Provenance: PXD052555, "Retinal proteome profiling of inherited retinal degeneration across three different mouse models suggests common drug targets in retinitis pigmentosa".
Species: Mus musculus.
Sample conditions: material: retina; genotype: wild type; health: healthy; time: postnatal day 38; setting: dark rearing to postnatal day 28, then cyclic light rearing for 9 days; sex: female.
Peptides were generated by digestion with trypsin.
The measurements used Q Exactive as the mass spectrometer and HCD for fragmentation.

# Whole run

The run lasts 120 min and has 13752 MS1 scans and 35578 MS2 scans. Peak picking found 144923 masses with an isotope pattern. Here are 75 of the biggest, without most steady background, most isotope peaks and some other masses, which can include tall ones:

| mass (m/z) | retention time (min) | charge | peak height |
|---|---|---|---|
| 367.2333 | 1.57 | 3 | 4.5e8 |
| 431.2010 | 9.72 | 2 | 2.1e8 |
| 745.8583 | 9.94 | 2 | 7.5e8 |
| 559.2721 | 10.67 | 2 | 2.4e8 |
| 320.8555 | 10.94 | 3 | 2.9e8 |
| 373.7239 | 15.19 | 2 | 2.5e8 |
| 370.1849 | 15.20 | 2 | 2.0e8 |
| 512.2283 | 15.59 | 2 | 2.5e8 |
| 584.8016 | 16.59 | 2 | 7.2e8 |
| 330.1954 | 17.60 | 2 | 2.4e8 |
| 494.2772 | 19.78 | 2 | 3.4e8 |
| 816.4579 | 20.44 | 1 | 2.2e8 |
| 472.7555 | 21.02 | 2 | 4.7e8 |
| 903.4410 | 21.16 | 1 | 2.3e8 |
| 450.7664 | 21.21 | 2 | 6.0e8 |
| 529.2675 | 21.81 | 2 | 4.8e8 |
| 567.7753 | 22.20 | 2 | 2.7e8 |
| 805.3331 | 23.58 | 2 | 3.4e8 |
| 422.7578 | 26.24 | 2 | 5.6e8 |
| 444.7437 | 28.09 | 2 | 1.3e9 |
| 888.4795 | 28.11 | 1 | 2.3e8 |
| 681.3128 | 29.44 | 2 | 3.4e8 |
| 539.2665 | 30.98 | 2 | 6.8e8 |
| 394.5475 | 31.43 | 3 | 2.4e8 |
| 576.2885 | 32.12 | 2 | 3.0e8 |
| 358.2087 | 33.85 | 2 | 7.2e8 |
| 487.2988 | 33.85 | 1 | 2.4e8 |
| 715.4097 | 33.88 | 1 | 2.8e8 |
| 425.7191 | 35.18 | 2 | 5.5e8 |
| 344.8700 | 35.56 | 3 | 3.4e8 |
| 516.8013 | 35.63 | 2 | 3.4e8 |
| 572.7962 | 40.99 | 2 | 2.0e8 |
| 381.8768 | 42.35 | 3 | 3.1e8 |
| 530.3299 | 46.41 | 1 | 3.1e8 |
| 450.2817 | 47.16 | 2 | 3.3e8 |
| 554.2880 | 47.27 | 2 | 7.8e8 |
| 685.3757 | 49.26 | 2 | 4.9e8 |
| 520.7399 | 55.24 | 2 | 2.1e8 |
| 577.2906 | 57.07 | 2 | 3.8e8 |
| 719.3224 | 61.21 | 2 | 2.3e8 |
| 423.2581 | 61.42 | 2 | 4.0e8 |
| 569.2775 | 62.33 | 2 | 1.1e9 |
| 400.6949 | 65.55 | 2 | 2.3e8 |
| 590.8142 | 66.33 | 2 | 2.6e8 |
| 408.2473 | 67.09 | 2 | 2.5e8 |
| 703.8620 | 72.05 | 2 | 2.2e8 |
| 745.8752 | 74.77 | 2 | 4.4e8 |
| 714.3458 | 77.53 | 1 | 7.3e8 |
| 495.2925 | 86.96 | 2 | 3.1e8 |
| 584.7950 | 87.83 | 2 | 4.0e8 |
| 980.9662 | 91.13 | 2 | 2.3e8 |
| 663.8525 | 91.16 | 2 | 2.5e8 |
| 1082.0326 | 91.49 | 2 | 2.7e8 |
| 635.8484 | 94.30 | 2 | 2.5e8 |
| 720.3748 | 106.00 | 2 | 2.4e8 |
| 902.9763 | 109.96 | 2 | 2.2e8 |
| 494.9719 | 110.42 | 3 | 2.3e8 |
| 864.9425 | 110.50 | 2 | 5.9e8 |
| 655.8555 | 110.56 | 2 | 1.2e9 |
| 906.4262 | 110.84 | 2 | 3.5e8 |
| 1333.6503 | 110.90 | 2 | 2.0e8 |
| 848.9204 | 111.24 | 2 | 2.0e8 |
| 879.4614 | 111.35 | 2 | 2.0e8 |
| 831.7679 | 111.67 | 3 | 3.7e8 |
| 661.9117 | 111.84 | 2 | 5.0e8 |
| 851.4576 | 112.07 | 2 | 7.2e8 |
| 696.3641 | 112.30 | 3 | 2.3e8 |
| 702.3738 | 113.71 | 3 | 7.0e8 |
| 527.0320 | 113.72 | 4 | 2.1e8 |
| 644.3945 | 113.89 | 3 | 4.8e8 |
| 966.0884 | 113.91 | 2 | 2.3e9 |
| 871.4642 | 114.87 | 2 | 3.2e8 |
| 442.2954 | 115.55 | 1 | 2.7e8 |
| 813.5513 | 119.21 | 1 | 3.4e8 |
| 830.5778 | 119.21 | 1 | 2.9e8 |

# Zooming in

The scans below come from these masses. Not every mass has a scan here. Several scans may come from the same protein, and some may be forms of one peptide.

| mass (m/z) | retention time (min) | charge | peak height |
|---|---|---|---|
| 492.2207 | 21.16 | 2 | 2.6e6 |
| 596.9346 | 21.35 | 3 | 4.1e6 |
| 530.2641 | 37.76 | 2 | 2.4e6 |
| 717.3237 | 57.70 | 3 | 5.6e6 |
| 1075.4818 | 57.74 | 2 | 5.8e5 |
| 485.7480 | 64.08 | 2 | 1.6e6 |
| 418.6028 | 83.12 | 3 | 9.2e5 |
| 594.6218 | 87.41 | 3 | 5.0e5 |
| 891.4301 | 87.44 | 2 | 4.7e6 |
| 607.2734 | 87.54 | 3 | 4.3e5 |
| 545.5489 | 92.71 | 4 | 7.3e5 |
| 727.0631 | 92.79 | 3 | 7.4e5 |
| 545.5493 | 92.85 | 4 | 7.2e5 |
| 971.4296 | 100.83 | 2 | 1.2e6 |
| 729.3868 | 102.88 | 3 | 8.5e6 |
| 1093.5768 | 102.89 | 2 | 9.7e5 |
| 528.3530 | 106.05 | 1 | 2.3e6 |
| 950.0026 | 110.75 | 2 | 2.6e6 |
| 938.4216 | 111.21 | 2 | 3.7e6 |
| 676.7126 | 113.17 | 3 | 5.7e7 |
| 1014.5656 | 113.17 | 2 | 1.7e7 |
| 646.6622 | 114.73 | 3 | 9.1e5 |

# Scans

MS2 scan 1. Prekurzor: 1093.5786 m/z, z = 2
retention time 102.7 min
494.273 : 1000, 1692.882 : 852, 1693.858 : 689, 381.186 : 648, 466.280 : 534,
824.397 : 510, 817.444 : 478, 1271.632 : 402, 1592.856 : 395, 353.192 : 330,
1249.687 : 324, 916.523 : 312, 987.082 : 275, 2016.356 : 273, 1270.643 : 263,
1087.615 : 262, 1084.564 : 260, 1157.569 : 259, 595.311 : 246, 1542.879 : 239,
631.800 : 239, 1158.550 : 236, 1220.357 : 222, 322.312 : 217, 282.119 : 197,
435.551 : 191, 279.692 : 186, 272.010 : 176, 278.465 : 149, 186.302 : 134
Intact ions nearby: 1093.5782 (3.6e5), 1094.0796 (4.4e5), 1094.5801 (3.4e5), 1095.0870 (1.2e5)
Likeliest peptide: VGSHITGGDIYGIVNENSLIK 0.90
Fragment annotation: 817.444 = y7 | 916.523 = y8 | 1249.687 = y11 | 1692.882 = y16 | 381.186 = b4 | 494.273 = b5 | 595.311 = b6 | 824.397 = b9 | 1157.569 = b12 | 1270.643 = b13 | 353.192 = a4 | 466.280 = a5 | 1084.564 = parent-H2O²⁺ | 282.119 = internal-GSH

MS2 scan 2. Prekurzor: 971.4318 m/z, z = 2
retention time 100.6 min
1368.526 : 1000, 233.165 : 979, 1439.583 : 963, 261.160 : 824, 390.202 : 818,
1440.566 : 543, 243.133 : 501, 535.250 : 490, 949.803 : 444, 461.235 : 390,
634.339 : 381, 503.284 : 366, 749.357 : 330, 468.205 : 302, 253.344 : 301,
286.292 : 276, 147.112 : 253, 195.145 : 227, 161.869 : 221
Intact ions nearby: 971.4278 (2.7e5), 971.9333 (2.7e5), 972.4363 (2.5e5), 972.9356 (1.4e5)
Likeliest peptide: FLELAC(+57.02)DSQEDVDSWK 0.90
Fragment annotation: 147.112 = y1 | 535.250 = y4 | 749.357 = y6 | 1368.526 = y11 | 1439.583 = y12 | 261.160 = b2 | 390.202 = b3 | 503.284 = b4 | 233.165 = a2 | 243.133 = internal-LE

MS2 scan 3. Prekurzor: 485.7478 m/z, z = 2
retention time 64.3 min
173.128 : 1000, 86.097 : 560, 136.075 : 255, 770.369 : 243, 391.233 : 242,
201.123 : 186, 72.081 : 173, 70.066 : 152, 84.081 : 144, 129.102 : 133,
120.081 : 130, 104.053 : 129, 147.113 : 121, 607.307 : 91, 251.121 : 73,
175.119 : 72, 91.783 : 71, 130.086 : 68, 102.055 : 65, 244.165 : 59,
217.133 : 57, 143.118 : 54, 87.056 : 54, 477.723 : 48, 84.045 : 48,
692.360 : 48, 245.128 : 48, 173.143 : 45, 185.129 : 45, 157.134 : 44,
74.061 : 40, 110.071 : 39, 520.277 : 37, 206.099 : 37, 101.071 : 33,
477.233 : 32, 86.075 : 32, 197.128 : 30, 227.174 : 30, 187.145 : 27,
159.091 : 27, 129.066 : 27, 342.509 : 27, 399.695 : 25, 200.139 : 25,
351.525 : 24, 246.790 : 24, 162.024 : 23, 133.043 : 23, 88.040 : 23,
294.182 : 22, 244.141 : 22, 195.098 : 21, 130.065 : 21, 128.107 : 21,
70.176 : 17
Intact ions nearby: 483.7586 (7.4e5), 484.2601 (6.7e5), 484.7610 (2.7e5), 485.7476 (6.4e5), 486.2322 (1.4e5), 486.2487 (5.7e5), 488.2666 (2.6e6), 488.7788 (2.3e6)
Likeliest peptide: SLYSEPFK 0.99
Fragment annotation: 147.113 = y1 | 294.182 = y2 | 391.233 = y3 | 520.277 = y4 | 607.307 = y5 | 770.369 = y6 | 201.123 = b2 | 129.102 = y1-H2O | 130.086 = y1-NH3 | 173.128 = a2 | 477.233 = parent-NH3²⁺ | 217.133 = internal-PF-CO | 245.128 = internal-PF | 70.066 = P immonium | 84.045 = E-H2O immonium | 84.081 = K-NH3 immonium | 86.097 = L/I immonium | 102.055 = E immonium | 120.081 = F immonium | 136.075 = Y immonium

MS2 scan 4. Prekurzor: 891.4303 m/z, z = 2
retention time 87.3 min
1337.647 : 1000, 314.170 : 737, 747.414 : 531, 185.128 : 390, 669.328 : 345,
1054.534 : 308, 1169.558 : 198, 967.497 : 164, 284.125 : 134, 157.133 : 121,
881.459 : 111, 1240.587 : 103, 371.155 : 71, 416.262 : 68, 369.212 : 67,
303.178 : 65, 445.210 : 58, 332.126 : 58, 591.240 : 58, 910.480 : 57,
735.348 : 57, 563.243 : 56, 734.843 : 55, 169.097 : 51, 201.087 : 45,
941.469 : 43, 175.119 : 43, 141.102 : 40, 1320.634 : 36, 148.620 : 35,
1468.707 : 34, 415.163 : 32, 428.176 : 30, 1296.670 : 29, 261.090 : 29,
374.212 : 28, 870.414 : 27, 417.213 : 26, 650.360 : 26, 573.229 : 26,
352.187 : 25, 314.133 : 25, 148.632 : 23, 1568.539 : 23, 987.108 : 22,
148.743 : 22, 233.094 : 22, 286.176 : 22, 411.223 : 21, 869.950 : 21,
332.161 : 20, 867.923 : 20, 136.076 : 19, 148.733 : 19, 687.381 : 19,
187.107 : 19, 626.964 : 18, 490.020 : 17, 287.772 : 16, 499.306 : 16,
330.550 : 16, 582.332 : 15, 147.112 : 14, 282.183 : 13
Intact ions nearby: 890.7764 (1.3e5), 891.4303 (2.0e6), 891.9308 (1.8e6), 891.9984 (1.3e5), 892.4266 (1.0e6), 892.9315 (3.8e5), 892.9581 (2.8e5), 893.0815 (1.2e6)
Likeliest peptide: LAEMPADSGYPAYLGAR 0.99
Fragment annotation: 175.119 = y1 | 303.178 = y3 | 416.262 = y4 | 650.360 = y6 | 747.414 = y7 | 910.480 = y8 | 967.497 = y9 | 1054.534 = y10 | 1169.558 = y11 | 1240.587 = y12 | 1337.647 = y13 | 669.328 = y13²⁺ | 734.843 = y14²⁺ | 185.128 = b2 | 314.170 = b3 | 445.210 = b4 | 157.133 = a2 | 286.176 = a3 | 417.213 = a4 | 141.102 = internal-PA-CO | 169.097 = internal-PA | 201.087 = internal-AE | 233.094 = internal-EM-CO | 261.090 = internal-EM | 284.125 = internal-PAD | 332.126 = internal-AEM | 332.161 = internal-YPA | 371.155 = internal-PADS | 415.163 = internal-MPAD | 428.176 = internal-PADSG | 591.240 = internal-PADSGY | 136.076 = Y immonium | 735.348 = y14²⁺ iso1

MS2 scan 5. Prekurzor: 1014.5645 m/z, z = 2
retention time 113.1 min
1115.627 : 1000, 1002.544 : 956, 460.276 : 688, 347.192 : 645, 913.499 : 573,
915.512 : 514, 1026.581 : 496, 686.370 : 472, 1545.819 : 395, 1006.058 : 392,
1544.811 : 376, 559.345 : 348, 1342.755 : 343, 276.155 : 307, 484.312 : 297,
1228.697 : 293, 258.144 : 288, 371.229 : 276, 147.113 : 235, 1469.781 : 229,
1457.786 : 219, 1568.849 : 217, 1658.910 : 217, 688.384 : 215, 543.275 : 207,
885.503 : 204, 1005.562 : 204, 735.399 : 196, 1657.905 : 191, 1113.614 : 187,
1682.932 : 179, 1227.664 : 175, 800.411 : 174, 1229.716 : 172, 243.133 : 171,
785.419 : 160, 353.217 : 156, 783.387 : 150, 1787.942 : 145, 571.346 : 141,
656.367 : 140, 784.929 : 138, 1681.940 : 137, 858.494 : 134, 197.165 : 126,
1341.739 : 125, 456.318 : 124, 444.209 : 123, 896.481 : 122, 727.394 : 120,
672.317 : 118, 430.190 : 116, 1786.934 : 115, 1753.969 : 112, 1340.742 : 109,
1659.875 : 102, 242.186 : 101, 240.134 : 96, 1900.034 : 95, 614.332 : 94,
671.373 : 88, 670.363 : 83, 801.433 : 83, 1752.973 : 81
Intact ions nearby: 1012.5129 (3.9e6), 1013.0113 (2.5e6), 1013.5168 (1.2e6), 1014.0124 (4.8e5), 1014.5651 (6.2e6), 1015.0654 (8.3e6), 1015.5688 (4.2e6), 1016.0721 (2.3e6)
Likeliest peptide: KLELSDNIISGGLEVLAEK 0.99
Fragment annotation: 147.113 = y1 | 276.155 = y2 | 347.192 = y3 | 460.276 = y4 | 559.345 = y5 | 688.384 = y6 | 858.494 = y8 | 915.512 = y9 | 1002.544 = y10 | 1115.627 = y11 | 1342.755 = y13 | 1457.786 = y14 | 1544.811 = y15 | 1657.905 = y16 | 1786.934 = y17 | 1900.034 = y18 | 242.186 = b2 | 371.229 = b3 | 484.312 = b4 | 571.346 = b5 | 686.370 = b6 | 800.411 = b7 | 913.499 = b8 | 1026.581 = b9 | 1113.614 = b10 | 1227.664 = b12 | 614.332 = b12²⁺ | 1340.742 = b13 | 1469.781 = b14 | 735.399 = b14²⁺ | 1568.849 = b15 | 784.929 = b15²⁺ | 1681.940 = b16 | 1752.973 = b17 | 258.144 = y2-H2O | 353.217 = b3-H2O | 783.387 = b7-NH3 | 456.318 = a4 | 885.503 = a8 | 1005.562 = parent-H2O²⁺ | 1006.058 = parent-NH3²⁺ | 243.133 = internal-LE | 430.190 = internal-LSDN | 1341.739 = b13 iso1 | 1545.819 = y15 iso1 | 1658.910 = y16 iso1 | 1682.932 = b16 iso1 | 1753.969 = b17 iso1 | 1787.942 = y17 iso1

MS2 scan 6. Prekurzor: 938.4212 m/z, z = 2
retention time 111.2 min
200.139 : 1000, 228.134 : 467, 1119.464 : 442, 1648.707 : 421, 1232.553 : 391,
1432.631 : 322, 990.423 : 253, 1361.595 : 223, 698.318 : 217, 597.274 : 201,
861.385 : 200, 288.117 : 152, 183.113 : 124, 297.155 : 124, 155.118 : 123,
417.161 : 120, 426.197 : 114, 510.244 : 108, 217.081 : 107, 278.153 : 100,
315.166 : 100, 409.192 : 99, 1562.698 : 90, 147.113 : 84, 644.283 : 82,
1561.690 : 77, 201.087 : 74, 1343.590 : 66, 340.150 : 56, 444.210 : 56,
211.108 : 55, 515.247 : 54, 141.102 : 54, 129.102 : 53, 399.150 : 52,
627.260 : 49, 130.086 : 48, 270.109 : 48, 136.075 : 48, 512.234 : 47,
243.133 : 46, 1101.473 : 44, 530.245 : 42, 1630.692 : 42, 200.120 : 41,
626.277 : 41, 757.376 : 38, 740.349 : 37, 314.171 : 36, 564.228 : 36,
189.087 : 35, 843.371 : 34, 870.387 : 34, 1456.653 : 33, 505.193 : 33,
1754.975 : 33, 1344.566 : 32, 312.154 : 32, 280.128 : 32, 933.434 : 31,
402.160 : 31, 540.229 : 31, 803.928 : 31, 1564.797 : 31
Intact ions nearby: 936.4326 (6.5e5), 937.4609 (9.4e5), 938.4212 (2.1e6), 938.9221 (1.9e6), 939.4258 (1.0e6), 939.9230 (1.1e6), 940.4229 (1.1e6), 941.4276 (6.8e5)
Likeliest peptide: NISEAELEEYTSTMMK 0.99
Fragment annotation: 147.113 = y1 | 278.153 = y2 | 409.192 = y3 | 510.244 = y4 | 597.274 = y5 | 698.318 = y6 | 861.385 = y7 | 990.423 = y8 | 1119.464 = y9 | 1232.553 = y10 | 1361.595 = y11 | 1432.631 = y12 | 1561.690 = y13 | 1648.707 = y14 | 228.134 = b2 | 315.166 = b3 | 444.210 = b4 | 515.247 = b5 | 644.283 = b6 | 757.376 = b7 | 129.102 = y1-H2O | 130.086 = y1-NH3 | 843.371 = y7-H2O | 1101.473 = y9-H2O | 1343.590 = y11-H2O | 1344.566 = y11-NH3 | 1630.692 = y14-H2O | 211.108 = b2-NH3 | 297.155 = b3-H2O | 426.197 = b4-H2O | 626.277 = b6-H2O | 627.260 = b6-NH3 | 740.349 = b7-NH3 | 200.139 = a2 | 189.087 = internal-TS | 201.087 = internal-EA | 217.081 = internal-SE | 243.133 = internal-EL | 270.109 = internal-SEA-H2O | 288.117 = internal-SEA | 314.171 = internal-AEL | 417.161 = internal-SEAE | 136.075 = Y immonium | 1562.698 = y13 iso1

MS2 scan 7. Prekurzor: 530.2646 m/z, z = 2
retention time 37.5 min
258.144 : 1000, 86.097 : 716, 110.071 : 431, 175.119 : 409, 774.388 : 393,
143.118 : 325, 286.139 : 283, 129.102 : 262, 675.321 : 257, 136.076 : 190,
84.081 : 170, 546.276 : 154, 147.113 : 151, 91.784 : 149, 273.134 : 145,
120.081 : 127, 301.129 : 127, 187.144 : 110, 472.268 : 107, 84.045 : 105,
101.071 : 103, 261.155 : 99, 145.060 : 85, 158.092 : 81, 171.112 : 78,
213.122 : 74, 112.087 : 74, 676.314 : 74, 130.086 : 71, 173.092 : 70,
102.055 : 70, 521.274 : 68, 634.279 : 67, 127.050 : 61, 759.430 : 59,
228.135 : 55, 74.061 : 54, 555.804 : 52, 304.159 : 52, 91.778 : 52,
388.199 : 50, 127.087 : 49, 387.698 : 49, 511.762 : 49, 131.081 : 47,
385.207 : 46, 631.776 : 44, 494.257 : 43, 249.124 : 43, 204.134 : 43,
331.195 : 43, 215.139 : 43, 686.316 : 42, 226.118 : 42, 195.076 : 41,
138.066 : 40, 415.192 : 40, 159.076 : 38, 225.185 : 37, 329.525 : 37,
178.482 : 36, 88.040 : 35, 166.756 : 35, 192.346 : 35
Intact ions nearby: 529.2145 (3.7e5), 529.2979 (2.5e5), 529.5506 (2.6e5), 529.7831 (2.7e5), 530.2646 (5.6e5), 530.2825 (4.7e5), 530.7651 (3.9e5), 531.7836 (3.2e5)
Likeliest peptide: none found

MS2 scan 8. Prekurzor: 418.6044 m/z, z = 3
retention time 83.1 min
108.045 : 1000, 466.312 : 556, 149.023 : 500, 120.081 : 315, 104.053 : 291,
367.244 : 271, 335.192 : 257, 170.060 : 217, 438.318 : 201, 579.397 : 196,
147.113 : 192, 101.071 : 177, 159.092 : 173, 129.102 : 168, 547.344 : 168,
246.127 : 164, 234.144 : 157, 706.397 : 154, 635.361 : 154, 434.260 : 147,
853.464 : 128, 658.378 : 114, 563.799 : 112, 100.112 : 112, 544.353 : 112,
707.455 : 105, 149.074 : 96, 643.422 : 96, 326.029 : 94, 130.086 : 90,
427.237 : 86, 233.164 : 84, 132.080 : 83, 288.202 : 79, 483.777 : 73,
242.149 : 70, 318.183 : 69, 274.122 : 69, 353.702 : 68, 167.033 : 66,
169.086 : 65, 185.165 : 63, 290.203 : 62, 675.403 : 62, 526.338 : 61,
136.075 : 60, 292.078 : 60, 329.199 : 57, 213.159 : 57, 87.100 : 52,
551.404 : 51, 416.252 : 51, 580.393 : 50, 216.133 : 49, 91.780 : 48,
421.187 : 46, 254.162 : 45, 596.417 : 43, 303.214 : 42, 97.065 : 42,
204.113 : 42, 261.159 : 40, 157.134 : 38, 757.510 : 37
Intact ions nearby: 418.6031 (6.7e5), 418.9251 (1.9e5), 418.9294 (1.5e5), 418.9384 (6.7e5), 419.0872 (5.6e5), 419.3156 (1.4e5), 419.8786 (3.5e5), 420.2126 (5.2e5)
Likeliest peptide: RPLVLQLVTSK 0.99
Fragment annotation: 147.113 = y1 | 234.144 = y2 | 335.192 = y3 | 434.260 = y4 | 547.344 = y5 | 675.403 = y6 | 254.162 = b2 | 367.244 = b3 | 466.312 = b4 | 579.397 = b5 | 290.203 = b5²⁺ | 707.455 = b6 | 129.102 = y1-H2O | 130.086 = y1-NH3 | 216.133 = y2-H2O | 159.092 = y3-H2O²⁺ | 416.252 = y4-H2O | 658.378 = y6-NH3 | 329.199 = y6-H2O²⁺ | 438.318 = a4 | 551.404 = a5 | 101.071 = Q immonium

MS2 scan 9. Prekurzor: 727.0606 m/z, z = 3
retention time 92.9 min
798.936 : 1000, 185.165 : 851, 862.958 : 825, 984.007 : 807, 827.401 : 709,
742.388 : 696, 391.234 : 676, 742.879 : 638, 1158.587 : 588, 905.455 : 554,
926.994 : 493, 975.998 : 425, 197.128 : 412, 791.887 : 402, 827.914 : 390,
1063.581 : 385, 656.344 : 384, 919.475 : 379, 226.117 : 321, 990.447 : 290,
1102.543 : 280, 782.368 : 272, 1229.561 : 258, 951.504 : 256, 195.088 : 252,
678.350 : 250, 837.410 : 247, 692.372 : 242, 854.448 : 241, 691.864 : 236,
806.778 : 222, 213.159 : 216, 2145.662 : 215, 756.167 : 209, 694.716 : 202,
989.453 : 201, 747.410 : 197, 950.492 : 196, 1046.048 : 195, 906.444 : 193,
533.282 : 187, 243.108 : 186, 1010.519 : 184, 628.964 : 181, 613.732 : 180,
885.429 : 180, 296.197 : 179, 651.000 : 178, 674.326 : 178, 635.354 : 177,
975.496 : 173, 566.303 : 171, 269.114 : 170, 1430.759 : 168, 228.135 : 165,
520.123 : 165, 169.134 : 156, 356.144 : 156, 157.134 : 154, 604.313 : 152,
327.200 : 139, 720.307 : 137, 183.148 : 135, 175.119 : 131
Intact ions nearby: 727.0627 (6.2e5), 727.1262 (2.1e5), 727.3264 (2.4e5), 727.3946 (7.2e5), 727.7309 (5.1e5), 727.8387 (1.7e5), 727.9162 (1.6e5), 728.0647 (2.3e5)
Likeliest peptide: VLNQQLTNHIRDTLPNFR 0.99
Fragment annotation: 175.119 = y1 | 533.282 = y4 | 747.410 = y6 | 691.864 = y11²⁺ | 742.388 = y12²⁺ | 798.936 = y13²⁺ | 862.958 = y14²⁺ | 926.994 = y15²⁺ | 984.007 = y16²⁺ | 656.344 = y16³⁺ | 213.159 = b2 | 327.200 = b3 | 854.448 = y14-NH3²⁺ | 975.496 = y16-NH3²⁺ | 185.165 = a2

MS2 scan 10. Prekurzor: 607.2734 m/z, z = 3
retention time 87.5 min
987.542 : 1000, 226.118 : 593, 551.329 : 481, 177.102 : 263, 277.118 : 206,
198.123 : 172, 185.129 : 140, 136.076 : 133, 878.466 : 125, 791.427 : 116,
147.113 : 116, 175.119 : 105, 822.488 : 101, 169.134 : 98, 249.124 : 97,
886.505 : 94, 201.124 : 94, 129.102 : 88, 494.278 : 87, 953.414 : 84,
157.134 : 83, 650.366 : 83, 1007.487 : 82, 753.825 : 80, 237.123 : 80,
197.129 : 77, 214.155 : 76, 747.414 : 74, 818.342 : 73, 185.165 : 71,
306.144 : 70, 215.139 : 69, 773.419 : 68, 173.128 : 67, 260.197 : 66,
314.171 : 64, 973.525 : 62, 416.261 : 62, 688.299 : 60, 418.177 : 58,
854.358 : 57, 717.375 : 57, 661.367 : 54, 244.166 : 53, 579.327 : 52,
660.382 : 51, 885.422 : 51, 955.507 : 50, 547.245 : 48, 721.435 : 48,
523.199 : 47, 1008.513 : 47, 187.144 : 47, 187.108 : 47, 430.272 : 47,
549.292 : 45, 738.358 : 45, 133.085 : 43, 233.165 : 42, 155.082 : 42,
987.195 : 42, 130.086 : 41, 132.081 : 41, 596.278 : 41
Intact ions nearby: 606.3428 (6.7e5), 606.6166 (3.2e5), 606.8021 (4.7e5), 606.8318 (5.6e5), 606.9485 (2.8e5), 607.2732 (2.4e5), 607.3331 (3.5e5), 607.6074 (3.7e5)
Likeliest peptide: LAEMPADSGYPAYLGAR + a potassium ion in place of a proton (+37.956 Da) (site open) 0.40
Fragment annotation: 175.119 = y1 | 416.261 = y4 | 579.327 = y5 | 650.366 = y6 | 747.414 = y7 | 688.299 = y13²⁺ | 753.825 = y14²⁺ | 818.342 = y15²⁺ | 185.129 = b2 | 314.171 = b3 | 157.134 = a2 | 136.076 = Y immonium

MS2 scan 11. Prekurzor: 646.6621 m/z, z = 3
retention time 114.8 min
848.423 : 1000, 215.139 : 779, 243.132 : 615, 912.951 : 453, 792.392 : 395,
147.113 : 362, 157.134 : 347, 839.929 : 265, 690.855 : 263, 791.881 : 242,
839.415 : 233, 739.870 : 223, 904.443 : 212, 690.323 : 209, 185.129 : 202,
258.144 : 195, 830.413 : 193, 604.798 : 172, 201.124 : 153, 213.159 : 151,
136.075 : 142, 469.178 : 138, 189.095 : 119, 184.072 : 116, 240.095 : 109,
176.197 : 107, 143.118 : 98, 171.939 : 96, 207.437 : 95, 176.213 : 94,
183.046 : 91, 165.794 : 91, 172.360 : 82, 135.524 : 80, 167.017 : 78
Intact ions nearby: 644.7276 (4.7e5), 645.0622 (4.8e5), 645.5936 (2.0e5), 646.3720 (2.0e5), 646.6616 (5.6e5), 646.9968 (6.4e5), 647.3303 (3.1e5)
Likeliest peptide: LELSDNIISGGLEVLAEK, carrying a calcium ion in place of two protons (+37.947 Da) at an undetermined site 0.40
Fragment annotation: 147.113 = y1 | 839.415 = y7 | 690.855 = y13²⁺ | 791.881 = y15²⁺ | 848.423 = y16²⁺ | 912.951 = y17²⁺ | 243.132 = b2 | 258.144 = y2-H2O | 215.139 = a2 | 157.134 = internal-LA-CO | 185.129 = internal-LA | 201.124 = internal-LS | 213.159 = internal-VL

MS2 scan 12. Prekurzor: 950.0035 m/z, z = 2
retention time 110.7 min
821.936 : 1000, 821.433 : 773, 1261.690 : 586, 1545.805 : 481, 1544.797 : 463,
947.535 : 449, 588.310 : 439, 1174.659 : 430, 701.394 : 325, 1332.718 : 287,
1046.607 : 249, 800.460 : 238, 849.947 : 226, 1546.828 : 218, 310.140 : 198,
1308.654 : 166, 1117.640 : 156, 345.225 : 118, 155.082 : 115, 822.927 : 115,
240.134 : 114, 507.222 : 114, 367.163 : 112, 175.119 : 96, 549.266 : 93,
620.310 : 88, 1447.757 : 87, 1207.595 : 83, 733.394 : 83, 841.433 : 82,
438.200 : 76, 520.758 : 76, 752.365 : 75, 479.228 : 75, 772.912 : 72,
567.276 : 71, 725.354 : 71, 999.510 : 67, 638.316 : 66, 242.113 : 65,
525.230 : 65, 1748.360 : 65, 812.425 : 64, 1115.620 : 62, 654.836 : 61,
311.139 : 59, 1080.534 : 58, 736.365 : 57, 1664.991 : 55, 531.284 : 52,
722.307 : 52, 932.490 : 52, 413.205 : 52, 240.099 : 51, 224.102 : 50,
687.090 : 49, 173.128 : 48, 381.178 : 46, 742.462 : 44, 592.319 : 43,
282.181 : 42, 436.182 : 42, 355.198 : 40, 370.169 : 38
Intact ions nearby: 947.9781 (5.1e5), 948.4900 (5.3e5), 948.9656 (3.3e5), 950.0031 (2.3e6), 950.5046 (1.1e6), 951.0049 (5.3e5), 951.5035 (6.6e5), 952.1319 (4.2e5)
Likeliest peptide: LSGPPDASGAVFVLGGEGLR 0.99
Fragment annotation: 175.119 = y1 | 345.225 = y3 | 531.284 = y5 | 588.310 = y6 | 701.394 = y7 | 800.460 = y8 | 947.535 = y9 | 1046.607 = y10 | 1117.640 = y11 | 1174.659 = y12 | 1261.690 = y13 | 1332.718 = y14 | 1447.757 = y15 | 1544.797 = y16 | 772.912 = y16²⁺ | 821.433 = y17²⁺ | 849.947 = y18²⁺ | 355.198 = b4 | 567.276 = b6 | 638.316 = b7 | 725.354 = b8 | 812.425 = y17-H2O²⁺ | 841.433 = y18-NH3²⁺ | 240.134 = b3-H2O | 549.266 = b6-H2O | 620.310 = b7-H2O | 173.128 = a2 | 155.082 = internal-GP | 224.102 = internal-SGP-H2O | 242.113 = internal-SGP | 310.140 = internal-PPD | 367.163 = internal-GPPD | 381.178 = internal-PPDA | 525.230 = internal-PPDASG | 821.936 = y17²⁺ iso1 | 1545.805 = y16 iso1

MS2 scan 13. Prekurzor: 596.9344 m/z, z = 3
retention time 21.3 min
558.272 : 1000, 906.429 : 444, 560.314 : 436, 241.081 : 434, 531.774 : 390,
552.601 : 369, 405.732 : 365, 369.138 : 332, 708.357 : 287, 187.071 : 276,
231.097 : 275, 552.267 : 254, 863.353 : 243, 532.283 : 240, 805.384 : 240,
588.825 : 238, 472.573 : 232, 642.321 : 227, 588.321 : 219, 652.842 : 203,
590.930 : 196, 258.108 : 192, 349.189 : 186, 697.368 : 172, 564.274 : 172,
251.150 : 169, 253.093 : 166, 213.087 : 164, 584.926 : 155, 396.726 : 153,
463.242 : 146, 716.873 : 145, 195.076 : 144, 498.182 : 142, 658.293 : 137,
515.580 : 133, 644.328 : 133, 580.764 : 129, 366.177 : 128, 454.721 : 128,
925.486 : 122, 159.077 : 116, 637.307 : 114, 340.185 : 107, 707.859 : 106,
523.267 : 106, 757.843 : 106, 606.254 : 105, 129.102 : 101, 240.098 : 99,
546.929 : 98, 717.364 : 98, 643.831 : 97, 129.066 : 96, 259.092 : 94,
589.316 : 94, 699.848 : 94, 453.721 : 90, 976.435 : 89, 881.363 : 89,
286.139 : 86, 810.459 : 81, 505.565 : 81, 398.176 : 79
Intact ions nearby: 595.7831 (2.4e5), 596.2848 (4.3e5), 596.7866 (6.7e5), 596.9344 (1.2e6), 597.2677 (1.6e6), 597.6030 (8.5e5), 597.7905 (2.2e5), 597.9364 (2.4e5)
Likeliest peptide: EEQELHDIHSTRS(+79.97)K 0.70; alternatively EEQELHDIHST(+79.97)RSK 0.15; alternatively EEQELHDIHS(+79.97)TRSK 0.15
The doubt is over which residue is modified.
Fragment annotation (top candidate): 658.293 = y5 | 398.176 = y6²⁺ | 454.721 = y7²⁺ | 580.764 = y9²⁺ | 637.307 = y10²⁺ | 259.092 = b2 | 881.363 = b7 | 129.102 = y1-H2O | 560.314 = y5-H3PO4 | 697.368 = y6-H3PO4 | 349.189 = y6-H3PO4²⁺ | 810.459 = y7-H3PO4 | 405.732 = y7-H3PO4²⁺ | 925.486 = y8-H3PO4 | 463.242 = y8-H3PO4²⁺ | 531.774 = y9-H3PO4²⁺ | 588.321 = y10-H3PO4²⁺ | 652.842 = y11-H3PO4²⁺ | 716.873 = y12-H3PO4²⁺ | 241.081 = b2-H2O | 369.138 = b3-H2O | 498.182 = b4-H2O | 863.353 = b7-H2O | 976.435 = b8-H2O | 231.097 = a2 | 564.274 = parent-H3PO4³⁺ | 590.930 = parent-H2O³⁺ | 240.098 = internal-EQ-H2O | 251.150 = internal-LH | 253.093 = internal-HD | 258.108 = internal-EQ | 366.177 = internal-LHD | 588.825 = y10-H3PO4²⁺ iso1

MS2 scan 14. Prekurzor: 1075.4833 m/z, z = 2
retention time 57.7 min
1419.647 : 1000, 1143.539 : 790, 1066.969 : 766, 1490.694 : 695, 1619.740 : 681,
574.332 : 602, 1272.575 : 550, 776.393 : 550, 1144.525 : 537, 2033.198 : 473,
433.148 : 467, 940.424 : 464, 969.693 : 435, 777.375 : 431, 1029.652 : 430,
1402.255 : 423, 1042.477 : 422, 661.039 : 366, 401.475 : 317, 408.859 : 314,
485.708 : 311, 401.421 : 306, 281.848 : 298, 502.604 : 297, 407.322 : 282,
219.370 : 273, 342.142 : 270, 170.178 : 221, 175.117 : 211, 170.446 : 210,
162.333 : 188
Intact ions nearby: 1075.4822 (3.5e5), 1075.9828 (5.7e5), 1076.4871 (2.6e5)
Likeliest peptide: SGQC(+57.02)VQAFETHESDVNSVR 0.99
Fragment annotation: 175.117 = y1 | 574.332 = y5 | 776.393 = y7 | 1042.477 = y9 | 1143.539 = y10 | 1272.575 = y11 | 1419.647 = y12 | 1490.694 = y13 | 433.148 = b4 | 1066.969 = parent-NH3²⁺

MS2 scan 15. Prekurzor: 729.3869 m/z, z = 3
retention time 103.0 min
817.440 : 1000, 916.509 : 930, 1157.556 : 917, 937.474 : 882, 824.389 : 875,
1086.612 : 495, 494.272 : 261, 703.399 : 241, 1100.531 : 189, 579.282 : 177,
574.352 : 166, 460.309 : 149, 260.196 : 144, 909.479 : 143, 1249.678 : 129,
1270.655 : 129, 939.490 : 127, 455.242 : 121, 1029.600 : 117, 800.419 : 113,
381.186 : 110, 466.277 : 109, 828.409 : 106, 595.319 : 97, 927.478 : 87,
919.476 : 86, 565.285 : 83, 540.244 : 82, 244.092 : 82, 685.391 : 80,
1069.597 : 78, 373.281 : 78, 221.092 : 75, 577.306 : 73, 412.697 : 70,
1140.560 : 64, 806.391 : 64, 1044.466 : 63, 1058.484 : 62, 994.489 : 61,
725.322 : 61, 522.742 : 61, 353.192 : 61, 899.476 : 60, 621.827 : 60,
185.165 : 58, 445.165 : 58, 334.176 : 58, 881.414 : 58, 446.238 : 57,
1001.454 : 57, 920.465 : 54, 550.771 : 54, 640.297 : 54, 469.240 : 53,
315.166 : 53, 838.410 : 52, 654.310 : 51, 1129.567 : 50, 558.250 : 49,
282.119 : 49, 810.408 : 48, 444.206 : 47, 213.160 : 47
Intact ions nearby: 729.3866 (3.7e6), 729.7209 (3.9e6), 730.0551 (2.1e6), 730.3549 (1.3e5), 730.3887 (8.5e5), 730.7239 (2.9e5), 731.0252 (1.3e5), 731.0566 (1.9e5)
Same neutral mass as scan 1, at another charge and at about the same time. The peaks in common include that scan's b4, b5, b6, b9, b12, y7, y8 and y11.
Likeliest peptide: VGSHITGGDIYGIVNENSLIK 0.99
Fragment annotation: 260.196 = y2 | 373.281 = y3 | 460.309 = y4 | 574.352 = y5 | 703.399 = y6 | 817.440 = y7 | 916.509 = y8 | 1029.600 = y9 | 1086.612 = y10 | 1249.678 = y11 | 381.186 = b4 | 494.272 = b5 | 595.319 = b6 | 824.389 = b9 | 412.697 = b9²⁺ | 937.474 = b10 | 469.240 = b10²⁺ | 1100.531 = b11 | 550.771 = b11²⁺ | 1157.556 = b12 | 579.282 = b12²⁺ | 685.391 = y6-H2O | 800.419 = y7-NH3 | 899.476 = y8-NH3 | 577.306 = b6-H2O | 353.192 = a4 | 466.277 = a5 | 909.479 = a10 | 1129.567 = a12 | 185.165 = internal-IV-CO | 213.160 = internal-IV | 221.092 = internal-YG | 244.092 = internal-NE | 282.119 = internal-GSH | 315.166 = internal-NSL | 334.176 = internal-IYG | 444.206 = internal-ENSL | 445.165 = internal-NENS

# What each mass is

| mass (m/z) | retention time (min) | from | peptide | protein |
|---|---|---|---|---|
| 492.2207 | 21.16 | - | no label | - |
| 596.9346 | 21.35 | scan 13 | EEQELHDIHSTRS(+79.97)K (site uncertain) | Gpm6a |
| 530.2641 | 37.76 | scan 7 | no label | - |
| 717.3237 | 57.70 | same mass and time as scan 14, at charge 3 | SGQC(+57.02)VQAFETHESDVNSVR | Gnb5 |
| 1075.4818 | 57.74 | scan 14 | SGQC(+57.02)VQAFETHESDVNSVR | Gnb5 |
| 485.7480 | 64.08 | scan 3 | SLYSEPFK | Map6 |
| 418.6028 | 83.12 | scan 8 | RPLVLQLVTSK | Dnm3 |
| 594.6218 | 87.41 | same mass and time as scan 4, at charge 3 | LAEMPADSGYPAYLGAR | Atp6v1a |
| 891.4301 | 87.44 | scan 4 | LAEMPADSGYPAYLGAR | Atp6v1a |
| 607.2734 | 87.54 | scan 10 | LAEMPADSGYPAYLGAR + a potassium ion in place of a proton (+37.956 Da) (site open) (only a guess) | Atp6v1a, if the peptide is right |
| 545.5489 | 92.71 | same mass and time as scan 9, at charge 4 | VLNQQLTNHIRDTLPNFR | Dnm3 |
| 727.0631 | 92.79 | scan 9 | VLNQQLTNHIRDTLPNFR | Dnm3 |
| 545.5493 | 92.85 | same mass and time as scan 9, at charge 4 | VLNQQLTNHIRDTLPNFR | Dnm3 |
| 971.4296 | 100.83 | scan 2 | FLELAC(+57.02)DSQEDVDSWK | Dnm3 |
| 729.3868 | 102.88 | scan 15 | VGSHITGGDIYGIVNENSLIK | Atp6v1a |
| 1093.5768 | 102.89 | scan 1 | VGSHITGGDIYGIVNENSLIK | Atp6v1a |
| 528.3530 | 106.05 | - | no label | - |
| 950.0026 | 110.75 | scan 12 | LSGPPDASGAVFVLGGEGLR | Pdxp |
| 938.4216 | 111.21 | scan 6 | NISEAELEEYTSTMMK | Scgn |
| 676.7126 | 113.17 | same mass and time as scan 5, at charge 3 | KLELSDNIISGGLEVLAEK | Anp32e |
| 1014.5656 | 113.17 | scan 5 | KLELSDNIISGGLEVLAEK | Anp32e |
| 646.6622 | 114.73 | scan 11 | LELSDNIISGGLEVLAEK plus a calcium ion in place of two protons (+37.947 Da), site not determined (only a guess) | Anp32e, if the peptide is right |

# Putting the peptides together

- Scans 1, 4 and 15: 2 peptides of V-type proton ATPase catalytic subunit A (Atp6v1a, P50516). These scans cover residues 143-163 and 365-381 of its 617 residues. Scan 10 may belong here too.
- Scans 2, 8 and 9: 3 peptides of Dynamin-3 (Dnm3, Q8BZ98). These scans cover residues 67-77, 280-297 and 598-613 of its 863 residues.